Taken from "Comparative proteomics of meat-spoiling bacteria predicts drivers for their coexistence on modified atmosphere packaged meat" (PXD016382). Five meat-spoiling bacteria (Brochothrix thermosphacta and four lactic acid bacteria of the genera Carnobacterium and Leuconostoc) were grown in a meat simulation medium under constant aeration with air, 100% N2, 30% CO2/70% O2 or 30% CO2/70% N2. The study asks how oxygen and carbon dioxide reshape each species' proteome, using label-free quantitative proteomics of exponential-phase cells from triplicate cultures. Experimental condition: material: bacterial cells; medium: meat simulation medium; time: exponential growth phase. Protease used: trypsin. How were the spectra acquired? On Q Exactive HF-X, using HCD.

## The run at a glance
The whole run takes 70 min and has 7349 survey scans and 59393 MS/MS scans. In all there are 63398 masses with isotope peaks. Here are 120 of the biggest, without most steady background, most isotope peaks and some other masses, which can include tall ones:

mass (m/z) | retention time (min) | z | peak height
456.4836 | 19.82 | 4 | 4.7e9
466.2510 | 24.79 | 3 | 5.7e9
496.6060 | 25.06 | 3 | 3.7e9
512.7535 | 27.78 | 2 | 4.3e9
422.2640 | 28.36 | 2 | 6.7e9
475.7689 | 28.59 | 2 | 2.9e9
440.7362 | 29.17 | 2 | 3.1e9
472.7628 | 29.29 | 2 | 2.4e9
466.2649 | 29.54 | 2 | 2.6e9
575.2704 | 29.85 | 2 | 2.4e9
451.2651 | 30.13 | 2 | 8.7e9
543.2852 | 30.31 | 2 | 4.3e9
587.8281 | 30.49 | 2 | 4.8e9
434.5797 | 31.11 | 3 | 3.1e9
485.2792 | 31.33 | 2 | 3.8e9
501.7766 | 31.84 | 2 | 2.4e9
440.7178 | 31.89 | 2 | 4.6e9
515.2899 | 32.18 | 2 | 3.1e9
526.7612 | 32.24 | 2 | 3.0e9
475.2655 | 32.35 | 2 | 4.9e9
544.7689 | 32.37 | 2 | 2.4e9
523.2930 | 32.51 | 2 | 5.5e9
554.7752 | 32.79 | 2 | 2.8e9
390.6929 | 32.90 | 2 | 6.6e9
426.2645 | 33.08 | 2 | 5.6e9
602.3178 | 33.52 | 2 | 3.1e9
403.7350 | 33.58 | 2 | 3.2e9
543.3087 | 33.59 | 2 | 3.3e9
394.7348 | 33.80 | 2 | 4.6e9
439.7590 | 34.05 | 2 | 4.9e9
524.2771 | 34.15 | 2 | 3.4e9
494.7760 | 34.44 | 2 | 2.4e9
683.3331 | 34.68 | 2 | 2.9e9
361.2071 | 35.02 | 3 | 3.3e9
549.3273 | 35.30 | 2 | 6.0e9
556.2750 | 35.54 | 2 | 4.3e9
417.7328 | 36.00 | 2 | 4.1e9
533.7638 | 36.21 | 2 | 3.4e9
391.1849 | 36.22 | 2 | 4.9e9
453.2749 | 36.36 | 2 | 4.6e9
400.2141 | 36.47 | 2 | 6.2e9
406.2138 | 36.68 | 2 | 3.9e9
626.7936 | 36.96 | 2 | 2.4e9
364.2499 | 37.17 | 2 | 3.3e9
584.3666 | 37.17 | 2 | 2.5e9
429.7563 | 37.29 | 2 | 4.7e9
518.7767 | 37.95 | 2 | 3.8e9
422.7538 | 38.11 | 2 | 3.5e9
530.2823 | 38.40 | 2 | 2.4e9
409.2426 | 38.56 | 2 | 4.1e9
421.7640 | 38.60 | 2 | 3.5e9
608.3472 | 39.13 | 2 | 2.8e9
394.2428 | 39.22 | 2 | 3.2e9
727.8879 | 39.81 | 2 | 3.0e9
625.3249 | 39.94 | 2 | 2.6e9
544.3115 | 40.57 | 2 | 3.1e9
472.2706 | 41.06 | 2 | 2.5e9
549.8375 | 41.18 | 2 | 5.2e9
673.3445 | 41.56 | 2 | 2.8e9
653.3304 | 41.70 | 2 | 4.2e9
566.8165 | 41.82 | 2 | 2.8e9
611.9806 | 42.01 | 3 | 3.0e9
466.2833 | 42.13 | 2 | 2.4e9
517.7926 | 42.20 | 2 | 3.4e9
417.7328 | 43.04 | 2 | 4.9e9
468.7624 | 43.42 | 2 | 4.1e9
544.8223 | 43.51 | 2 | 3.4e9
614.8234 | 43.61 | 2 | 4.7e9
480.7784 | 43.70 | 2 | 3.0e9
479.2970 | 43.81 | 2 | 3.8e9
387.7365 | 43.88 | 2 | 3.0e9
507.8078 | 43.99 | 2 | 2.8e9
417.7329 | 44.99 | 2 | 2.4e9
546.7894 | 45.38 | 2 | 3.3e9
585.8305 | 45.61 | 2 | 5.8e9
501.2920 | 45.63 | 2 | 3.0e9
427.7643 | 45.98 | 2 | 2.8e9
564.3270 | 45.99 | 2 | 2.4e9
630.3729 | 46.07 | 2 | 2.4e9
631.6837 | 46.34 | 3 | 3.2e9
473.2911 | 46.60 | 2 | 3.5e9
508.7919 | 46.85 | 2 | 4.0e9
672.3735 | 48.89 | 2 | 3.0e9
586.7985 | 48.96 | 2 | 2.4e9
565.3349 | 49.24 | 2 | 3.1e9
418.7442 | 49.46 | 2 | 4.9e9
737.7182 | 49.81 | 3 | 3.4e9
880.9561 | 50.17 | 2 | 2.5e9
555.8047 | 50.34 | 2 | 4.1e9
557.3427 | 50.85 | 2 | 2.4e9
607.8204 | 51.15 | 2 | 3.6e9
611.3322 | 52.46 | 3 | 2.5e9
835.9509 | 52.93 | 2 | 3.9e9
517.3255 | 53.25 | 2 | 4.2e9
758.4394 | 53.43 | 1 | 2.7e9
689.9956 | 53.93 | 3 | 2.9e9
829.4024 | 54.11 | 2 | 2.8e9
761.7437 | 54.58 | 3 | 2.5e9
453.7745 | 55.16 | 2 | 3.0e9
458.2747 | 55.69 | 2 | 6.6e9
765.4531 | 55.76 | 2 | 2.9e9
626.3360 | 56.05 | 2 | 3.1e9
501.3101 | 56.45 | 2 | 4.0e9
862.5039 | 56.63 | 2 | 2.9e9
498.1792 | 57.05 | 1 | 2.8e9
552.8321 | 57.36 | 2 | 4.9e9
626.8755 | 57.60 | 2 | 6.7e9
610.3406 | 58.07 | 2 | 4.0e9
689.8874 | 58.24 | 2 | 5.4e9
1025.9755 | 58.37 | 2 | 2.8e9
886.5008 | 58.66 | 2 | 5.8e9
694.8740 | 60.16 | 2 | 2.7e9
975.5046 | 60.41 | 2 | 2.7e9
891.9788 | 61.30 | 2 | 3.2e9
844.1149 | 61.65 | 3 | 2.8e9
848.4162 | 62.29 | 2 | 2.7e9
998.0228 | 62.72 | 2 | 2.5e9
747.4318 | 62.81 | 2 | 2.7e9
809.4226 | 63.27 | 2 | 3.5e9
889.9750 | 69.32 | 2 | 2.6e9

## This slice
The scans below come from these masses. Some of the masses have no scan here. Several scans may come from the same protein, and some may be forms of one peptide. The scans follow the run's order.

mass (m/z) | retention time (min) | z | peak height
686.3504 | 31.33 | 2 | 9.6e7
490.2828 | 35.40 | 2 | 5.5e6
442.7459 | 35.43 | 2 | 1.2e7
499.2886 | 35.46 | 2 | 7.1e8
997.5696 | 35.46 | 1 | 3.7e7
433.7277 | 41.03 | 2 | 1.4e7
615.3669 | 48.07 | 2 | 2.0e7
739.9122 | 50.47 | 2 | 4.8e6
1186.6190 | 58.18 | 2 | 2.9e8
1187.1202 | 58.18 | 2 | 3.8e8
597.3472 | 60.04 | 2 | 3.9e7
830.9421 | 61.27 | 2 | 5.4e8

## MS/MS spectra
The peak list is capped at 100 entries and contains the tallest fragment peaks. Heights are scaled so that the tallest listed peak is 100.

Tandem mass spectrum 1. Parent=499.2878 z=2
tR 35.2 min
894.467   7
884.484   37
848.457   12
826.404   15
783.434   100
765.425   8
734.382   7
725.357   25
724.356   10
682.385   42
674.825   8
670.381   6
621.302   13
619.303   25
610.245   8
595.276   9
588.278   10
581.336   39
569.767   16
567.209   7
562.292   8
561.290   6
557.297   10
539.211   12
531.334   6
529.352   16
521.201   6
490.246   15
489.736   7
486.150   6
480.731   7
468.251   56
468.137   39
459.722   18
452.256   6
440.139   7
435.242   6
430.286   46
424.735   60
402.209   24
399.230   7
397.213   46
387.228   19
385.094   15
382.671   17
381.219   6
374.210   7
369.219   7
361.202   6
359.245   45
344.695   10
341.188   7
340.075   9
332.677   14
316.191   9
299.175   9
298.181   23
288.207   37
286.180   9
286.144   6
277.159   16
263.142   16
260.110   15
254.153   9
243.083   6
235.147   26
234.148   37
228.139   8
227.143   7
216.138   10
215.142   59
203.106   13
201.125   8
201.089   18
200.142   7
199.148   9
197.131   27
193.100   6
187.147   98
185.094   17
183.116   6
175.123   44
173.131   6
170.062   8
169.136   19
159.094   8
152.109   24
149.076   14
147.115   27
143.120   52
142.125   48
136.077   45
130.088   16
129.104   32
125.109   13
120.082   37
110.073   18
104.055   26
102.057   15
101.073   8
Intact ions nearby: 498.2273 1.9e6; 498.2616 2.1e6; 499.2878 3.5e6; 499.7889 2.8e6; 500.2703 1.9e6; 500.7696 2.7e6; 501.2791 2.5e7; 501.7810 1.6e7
First choice: LTTTIAYSK (confidence 0.99)
Peak identities: y7 783.434, a2 187.147, b2 215.142, y4 468.251, y3 397.213, imm. Y 136.077, y6 682.385, y5 581.336, y8 884.484, y2 234.148, y1-H2O 129.104, b2-H2O 197.131, y1 147.115, b3-H2O 298.181, int. TTIA 387.228, y1-NH3 130.088, y2-H2O 216.138, int. TIA 286.180, b3 316.191, y7-H2O 765.425, b4-H2O 399.230

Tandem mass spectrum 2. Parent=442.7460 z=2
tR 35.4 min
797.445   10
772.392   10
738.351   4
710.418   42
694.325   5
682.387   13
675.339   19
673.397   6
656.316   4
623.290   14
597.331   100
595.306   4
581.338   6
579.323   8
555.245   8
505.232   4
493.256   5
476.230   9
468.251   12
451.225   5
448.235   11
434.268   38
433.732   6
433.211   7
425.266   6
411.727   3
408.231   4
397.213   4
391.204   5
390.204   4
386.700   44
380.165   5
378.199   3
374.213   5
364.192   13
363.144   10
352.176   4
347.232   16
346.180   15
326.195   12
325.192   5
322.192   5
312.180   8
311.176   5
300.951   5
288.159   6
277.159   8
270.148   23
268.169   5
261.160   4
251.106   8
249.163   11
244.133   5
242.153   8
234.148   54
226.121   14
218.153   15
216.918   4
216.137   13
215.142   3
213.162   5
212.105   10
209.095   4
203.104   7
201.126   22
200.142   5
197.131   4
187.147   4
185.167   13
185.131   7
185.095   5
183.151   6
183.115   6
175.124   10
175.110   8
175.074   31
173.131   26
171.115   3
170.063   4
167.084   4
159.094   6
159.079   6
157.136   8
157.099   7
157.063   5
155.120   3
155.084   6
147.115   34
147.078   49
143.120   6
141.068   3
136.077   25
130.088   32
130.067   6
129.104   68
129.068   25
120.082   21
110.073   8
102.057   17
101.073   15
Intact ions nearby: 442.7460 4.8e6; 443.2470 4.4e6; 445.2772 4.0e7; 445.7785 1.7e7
Relative to scan 1, this peptide measures about 113.08 Da lighter. The two peak together, so the shorter may have broken off the longer in the ion source. Shared peaks include scan 1's y1, y2, y3, y4, y5 and y6. Moved by the same mass: that scan's b3 to 203.104 (b2 here).
First choice: TTTIAYSK (confidence 0.99)
Peak identities: y1-H2O 129.104, y2 234.148, y1 147.115, y1-NH3 130.088, imm. Y 136.077, y2-H2O 216.137, y6 682.387, y4 468.251, a2 175.110, b2 203.104, y5 581.338, y4-NH3 451.225, b2-H2O 185.095, y3 397.213

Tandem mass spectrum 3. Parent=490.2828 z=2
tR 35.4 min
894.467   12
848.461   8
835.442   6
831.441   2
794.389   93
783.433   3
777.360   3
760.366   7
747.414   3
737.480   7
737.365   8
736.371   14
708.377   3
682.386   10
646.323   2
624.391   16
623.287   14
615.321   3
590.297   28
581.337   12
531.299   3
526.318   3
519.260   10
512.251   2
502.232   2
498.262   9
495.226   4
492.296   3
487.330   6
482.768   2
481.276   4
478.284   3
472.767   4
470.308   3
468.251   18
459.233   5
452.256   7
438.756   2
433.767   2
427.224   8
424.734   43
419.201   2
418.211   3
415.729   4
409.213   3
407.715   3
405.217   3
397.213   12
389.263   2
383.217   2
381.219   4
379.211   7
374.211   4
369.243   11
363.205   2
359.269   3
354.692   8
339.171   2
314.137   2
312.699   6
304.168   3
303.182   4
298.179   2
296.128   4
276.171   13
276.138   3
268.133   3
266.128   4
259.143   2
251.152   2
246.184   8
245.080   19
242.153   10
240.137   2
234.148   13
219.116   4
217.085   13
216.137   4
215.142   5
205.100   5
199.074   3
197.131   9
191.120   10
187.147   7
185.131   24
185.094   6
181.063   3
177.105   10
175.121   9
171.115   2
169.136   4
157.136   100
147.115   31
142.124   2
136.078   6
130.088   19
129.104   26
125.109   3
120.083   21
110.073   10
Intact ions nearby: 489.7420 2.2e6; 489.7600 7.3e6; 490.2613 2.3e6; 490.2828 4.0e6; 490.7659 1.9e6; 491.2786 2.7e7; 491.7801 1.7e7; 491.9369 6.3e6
Compared with scan 1, the neutral mass is about 18.01 Da lighter. Shared peaks include scan 1's b2, y1, y2, y3, y4, y5 and y6. Shifted by that mass: scan 1's b3 to 298.179.
First choice: LTT(-h2o)TIAYSK (confidence 0.85)
Peak identities: y8-H2O^2 424.734, y1 147.115, y1-H2O 129.104, y1-NH3 130.088, y4 468.251, y2 234.148, y3 397.213, y5 581.337, y6 682.386, b2-H2O 197.131, y8-H2O 848.461, a2 187.147, imm. Y 136.078, b2 215.142, y2-H2O 216.137, y7-H2O^2 374.211, parent-H2O^2 481.276, b4-H2O 381.219, y7-H2O 747.414, y7^2 383.217, b3 298.179

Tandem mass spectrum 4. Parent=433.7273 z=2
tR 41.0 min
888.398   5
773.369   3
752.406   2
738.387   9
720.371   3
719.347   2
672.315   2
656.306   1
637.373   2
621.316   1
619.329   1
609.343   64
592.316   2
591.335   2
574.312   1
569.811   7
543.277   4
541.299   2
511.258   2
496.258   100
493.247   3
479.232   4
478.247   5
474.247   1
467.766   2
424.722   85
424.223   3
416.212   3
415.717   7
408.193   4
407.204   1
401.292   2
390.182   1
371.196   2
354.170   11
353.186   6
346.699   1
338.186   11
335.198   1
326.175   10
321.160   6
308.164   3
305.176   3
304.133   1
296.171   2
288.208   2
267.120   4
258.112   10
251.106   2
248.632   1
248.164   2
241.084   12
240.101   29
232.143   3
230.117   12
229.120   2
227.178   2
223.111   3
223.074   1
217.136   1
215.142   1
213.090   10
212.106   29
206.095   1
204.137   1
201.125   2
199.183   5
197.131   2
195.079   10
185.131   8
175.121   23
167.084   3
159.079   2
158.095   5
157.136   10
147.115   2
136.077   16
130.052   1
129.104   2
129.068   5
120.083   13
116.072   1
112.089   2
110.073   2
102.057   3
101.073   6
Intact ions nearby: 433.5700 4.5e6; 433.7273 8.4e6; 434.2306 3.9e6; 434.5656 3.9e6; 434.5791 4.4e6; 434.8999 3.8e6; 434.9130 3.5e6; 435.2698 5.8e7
First choice: QTIDAYR (confidence 0.80)
Peak identities: parent-H2O^2 424.722, b2-H2O 212.106, y1 175.121, imm. Y 136.077, b2 230.117, y2 338.186, b3-NH3 326.175, b2-NH3 213.090, y6 738.387, y2-NH3 321.160, a1 101.073, y1-NH3 158.095, y6-H2O 720.371, b5-H2O 511.258, y5-H2O 619.329

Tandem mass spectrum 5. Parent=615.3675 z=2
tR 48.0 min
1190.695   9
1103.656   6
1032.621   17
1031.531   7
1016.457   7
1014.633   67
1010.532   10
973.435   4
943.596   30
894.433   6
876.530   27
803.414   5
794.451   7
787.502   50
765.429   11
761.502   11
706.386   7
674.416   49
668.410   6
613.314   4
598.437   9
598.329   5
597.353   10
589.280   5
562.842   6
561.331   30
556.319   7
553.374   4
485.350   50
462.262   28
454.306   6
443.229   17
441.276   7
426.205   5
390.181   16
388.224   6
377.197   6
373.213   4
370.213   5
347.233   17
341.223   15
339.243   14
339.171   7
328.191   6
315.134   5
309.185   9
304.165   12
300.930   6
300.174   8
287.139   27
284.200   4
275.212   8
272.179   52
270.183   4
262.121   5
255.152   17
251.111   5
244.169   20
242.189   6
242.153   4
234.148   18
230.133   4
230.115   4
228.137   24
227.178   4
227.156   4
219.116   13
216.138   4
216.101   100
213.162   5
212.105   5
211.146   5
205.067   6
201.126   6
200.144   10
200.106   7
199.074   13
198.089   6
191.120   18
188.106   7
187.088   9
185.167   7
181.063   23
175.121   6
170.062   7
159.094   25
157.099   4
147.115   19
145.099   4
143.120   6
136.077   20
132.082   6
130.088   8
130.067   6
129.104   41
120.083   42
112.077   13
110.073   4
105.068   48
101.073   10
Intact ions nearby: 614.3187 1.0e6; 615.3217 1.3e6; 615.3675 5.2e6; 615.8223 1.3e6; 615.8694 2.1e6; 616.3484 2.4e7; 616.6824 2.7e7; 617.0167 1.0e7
First choice: SQAK(fo)IIVDLSK (confidence 0.90)
Peak identities: b2 216.101, y9 1014.633, y7 787.502, y6 674.416, y1-H2O 129.104, y5 561.331, y8 943.596, y4 462.262, b3 287.139, y1 147.115, y2 234.148, b4 443.229, y3 347.233, int. AK(fo)I 341.223, b2-NH3 199.074, imm. Q 101.073, y1-NH3 130.088, int. IIVD 441.276, b5 556.319, a2 188.106, int. AK(fo)II 454.306, int. IVD 328.191, b2-H2O 198.089, y10-H2O^2 562.842, b4-NH3 426.205, y2-H2O 216.138

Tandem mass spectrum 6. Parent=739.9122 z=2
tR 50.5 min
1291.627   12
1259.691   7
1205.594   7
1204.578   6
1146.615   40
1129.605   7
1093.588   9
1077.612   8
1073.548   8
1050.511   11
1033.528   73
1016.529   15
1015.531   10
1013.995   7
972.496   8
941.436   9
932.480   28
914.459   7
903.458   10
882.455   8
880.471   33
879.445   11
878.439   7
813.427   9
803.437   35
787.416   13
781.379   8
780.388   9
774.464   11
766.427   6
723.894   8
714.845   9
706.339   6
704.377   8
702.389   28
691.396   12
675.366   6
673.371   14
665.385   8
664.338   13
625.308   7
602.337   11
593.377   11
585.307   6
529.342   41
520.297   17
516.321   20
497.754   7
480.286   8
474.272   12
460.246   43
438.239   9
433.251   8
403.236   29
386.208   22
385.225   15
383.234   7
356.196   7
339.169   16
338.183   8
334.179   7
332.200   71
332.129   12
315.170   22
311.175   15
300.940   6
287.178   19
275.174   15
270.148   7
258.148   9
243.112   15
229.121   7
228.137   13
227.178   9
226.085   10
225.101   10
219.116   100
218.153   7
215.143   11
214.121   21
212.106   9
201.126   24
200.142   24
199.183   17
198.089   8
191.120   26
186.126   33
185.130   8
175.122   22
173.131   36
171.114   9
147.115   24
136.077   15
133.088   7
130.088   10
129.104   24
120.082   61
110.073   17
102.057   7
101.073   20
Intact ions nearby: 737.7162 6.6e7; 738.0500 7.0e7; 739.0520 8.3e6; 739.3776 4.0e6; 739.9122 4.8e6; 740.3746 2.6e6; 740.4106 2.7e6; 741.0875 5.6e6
First choice: no reliable match

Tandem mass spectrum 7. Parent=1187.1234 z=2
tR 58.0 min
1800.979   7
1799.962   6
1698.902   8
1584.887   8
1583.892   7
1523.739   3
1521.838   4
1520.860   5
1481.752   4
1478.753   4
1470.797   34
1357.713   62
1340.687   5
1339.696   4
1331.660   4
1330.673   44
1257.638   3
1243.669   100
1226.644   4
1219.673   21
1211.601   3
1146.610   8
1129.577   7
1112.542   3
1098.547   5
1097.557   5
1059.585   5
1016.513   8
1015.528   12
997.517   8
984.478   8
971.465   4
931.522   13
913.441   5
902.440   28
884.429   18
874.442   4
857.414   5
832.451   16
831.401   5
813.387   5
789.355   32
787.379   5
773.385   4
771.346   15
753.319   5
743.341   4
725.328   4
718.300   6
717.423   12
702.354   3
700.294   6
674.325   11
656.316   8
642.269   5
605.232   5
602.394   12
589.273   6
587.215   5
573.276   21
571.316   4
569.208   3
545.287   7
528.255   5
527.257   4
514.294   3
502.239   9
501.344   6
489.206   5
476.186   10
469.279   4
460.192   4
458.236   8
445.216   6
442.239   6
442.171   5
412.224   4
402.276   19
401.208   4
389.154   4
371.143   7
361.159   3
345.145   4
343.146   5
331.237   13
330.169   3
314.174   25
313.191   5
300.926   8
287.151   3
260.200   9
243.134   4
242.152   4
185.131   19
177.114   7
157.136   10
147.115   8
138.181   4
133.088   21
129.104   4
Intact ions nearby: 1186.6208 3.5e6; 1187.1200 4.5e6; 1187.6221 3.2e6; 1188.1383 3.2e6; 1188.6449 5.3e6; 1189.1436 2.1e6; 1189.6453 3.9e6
First choice: ALEMGATDIINPSQVDDTVAAIK selected as M+1 (confidence 0.99)
Peak identities: y12 1243.669, y13 1357.713, y14 1470.797, b8 789.355, b9 902.440, b3 314.174, b6 573.276, y4 402.276, b2 185.131, b9-H2O 884.429, y8 832.451, b8-H2O 771.346, y9 931.522, y3 331.237, b10 1015.528, y6 602.394, y7 717.423, b7 674.325, a2 157.136, b5 502.239, y2 260.200, y1 147.115, y11 1146.610, b7-H2O 656.316, y15 M+1 1584.887, b10-H2O 997.517, y16 1698.902, b11 1129.577, y17 M+1 1800.979, y15 1583.892, y5 501.344, b4 445.216, y17 1799.962, y13-NH3 1340.687, y10 1059.585, int. ATDI 401.208, a9 874.442, y1-H2O 129.104, int. EMGA 389.154, y13-H2O 1339.696, int. GATD 345.145, y12-NH3 1226.644, int. INPS 412.224, int. VAA 242.152, int. TDI 330.169, b11-NH3 1112.542, int. MGAT 361.159

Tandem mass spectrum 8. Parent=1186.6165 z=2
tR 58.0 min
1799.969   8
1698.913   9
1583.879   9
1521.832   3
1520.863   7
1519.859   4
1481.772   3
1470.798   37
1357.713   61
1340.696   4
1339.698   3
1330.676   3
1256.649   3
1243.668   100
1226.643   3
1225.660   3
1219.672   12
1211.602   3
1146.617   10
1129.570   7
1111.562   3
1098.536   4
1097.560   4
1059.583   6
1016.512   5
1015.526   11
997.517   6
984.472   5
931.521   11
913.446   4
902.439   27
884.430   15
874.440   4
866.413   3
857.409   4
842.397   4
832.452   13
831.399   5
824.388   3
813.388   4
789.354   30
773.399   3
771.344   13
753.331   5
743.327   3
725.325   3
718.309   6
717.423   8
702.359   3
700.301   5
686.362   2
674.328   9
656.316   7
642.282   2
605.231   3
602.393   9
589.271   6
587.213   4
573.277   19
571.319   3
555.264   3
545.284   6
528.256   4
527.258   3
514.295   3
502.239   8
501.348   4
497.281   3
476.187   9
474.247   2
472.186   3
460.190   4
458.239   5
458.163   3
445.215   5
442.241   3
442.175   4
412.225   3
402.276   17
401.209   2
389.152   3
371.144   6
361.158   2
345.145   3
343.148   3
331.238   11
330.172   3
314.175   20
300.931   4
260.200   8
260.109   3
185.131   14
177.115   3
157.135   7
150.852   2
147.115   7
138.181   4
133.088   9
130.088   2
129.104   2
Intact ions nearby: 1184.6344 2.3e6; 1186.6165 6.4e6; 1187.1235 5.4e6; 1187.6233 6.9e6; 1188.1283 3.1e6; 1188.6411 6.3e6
First choice: ALEMGATDIINPSQVDDTVAAIK (confidence 0.99)
Peak identities: y12 1243.668, y13 1357.713, y14 1470.798, b8 789.354, b9 902.439, b3 314.175, b6 573.277, y4 402.276, b9-H2O 884.430, b2 185.131, b8-H2O 771.344, y8 832.452, b10 1015.526, y9 931.521, y3 331.238, y11 1146.617, y16 1698.913, b7 674.328, y6 602.393, y15 1583.879, y2 260.200, y7 717.423, b5 502.239, y17 1799.969, a2 157.135, y1 147.115, b7-H2O 656.316, b11 1129.570, b10-H2O 997.517, a6 545.284, y10 1059.583, b4 445.215, a9 874.440, y5 501.348, y13-NH3 1340.696, int. GATD 345.145, int. INPS 412.225, y13-H2O 1339.698, y12-NH3 1226.643, int. EMGA 389.152, b11-H2O 1111.562, b6-H2O 555.264, y12-H2O 1225.660, int. TDI 330.172, int. MGA 260.109, y1-H2O 129.104, int. ATDI 401.209, int. MGAT 361.158, int. PSQVDD 642.282, y1-NH3 130.088, a5 474.247

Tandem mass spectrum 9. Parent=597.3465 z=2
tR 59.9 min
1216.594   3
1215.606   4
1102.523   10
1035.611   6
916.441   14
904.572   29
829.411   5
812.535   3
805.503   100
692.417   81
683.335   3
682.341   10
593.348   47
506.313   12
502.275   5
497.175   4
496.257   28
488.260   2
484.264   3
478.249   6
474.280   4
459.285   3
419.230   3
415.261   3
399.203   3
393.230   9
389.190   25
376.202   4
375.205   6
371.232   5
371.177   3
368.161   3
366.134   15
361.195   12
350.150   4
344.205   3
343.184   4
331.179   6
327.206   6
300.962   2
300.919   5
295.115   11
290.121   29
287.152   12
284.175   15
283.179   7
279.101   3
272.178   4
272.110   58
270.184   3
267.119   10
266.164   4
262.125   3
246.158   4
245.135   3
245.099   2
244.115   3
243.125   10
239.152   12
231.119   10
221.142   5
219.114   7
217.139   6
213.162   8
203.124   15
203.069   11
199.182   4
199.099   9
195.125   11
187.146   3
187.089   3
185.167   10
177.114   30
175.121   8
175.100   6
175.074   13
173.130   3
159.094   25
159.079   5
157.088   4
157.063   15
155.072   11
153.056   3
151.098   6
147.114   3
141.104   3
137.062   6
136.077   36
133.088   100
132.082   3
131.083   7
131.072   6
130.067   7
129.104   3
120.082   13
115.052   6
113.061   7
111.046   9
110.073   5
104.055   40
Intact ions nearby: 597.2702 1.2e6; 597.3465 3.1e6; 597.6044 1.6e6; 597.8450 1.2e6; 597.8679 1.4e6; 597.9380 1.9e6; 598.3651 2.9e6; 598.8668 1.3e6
First choice: GTMVIVSIFAR (confidence 0.99)
Peak identities: y7 805.503, y6 692.417, b3-H2O 272.110, y5 593.348, imm. M 104.055, y8 904.572, b3 290.121, b4 389.190, int. MV-CO 203.124, imm. F 120.082, a4 361.195, y4 506.313, int. MV 231.119, int. VI-CO 185.167, y3 393.230, y1 175.121, int. VI 213.162, a2 131.083, int. FA 219.114, y9 1035.611, b2 159.079, b5 502.275, y3-NH3 376.202, y2 246.158, a5 474.280, b4-H2O 371.177, b5-H2O 484.264, a3 262.125, int. MVI 344.205

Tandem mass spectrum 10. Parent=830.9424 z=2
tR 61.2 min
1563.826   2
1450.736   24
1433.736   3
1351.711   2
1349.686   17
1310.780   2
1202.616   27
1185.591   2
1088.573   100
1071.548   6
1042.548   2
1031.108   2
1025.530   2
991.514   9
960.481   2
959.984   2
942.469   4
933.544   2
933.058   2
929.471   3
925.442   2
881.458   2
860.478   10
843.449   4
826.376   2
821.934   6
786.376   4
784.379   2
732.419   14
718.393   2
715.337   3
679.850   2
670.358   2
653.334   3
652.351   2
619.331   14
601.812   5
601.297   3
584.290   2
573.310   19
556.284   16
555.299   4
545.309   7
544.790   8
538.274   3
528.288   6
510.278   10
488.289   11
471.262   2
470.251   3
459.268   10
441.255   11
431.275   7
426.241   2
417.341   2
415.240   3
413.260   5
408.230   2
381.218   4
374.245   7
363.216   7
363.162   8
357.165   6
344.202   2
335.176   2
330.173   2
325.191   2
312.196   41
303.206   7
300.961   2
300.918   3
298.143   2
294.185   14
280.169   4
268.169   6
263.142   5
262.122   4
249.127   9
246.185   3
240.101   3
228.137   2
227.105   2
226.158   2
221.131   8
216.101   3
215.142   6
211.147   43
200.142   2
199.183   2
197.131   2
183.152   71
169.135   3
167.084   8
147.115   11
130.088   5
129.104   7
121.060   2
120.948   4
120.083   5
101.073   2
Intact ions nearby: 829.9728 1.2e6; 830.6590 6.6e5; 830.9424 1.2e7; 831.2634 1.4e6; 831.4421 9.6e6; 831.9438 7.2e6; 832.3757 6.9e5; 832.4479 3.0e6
First choice: PITFNPMQLMNAGVK (confidence 0.99)
Peak identities: y10 1088.573, a2 183.152, b2 211.147, b3 312.196, y11 1202.616, y13 1450.736, b5 573.310, y12 1349.686, b5-NH3 556.284, y6 619.331, b3-H2O 294.185, y7 732.419, y5 488.289, y1 147.115, b4-H2O 441.255, y8 860.478, b4 459.268, y9 991.514, int. TF 249.127, int. TF-CO 221.131, y10^2 544.790, y4 374.245, y1-H2O 129.104, y3 303.206, y10-NH3 1071.548, int. PMQ 357.165, parent-H2O^2 821.934, int. IT 215.142, y1-NH3 130.088, imm. F 120.083, y11^2 601.812, y8-NH3 843.449, b5-H2O 555.299, int. FN 262.122, int. PMQL 470.251, b6-NH3 653.334, b8 929.471, int. PMQLMN 715.337, y2 246.185, b9 1042.548, int. IT-H2O 197.131, y5-NH3 471.262, y11-NH3 1185.591, int. AGV 228.137, b6 670.358, imm. Q 101.073, b7-NH3 784.379, b6-H2O 652.351, b9-NH3 1025.530, y14 1563.826

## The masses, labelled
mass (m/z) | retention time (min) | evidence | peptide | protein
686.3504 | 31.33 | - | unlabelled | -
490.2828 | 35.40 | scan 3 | LTT(-h2o)TIAYSK | 2,3-butanediol dehydrogenase (A0A9Q3SY21)
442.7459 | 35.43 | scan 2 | TTTIAYSK | 2,3-butanediol dehydrogenase (A0A9Q3SY21)
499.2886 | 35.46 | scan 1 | LTTTIAYSK | 2,3-butanediol dehydrogenase (A0A9Q3SY21)
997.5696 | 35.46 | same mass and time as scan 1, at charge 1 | LTTTIAYSK | 2,3-butanediol dehydrogenase (A0A9Q3SY21)
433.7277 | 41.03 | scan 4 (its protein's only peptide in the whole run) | QTIDAYR (uncertain) | LLM class flavin-dependent oxidoreductase (A0AAW9JWJ0), if the peptide is right (rests on one peptide)
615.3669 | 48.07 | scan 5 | SQAK(fo)IIVDLSK | 2,3-butanediol dehydrogenase (A0A9Q3SY21)
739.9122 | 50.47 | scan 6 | unlabelled | -
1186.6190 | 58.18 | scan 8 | ALEMGATDIINPSQVDDTVAAIK | 2,3-butanediol dehydrogenase (A0A9Q3SY21)
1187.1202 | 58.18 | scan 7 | ALEMGATDIINPSQVDDTVAAIK selected as M+1 | 2,3-butanediol dehydrogenase (A0A9Q3SY21)
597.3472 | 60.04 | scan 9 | GTMVIVSIFAR | 2,3-butanediol dehydrogenase (A0A9Q3SY21)
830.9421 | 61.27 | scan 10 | PITFNPMQLMNAGVK | 2,3-butanediol dehydrogenase (A0A9Q3SY21)

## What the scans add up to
- Scans 1, 2, 3, 5, 7, 8, 9 and 10: 6 peptides of 2,3-butanediol dehydrogenase (C122C_1779, A0A9Q3SY21). These scans cover residues 208-230, 261-295 and 338-348 of its 348 residues.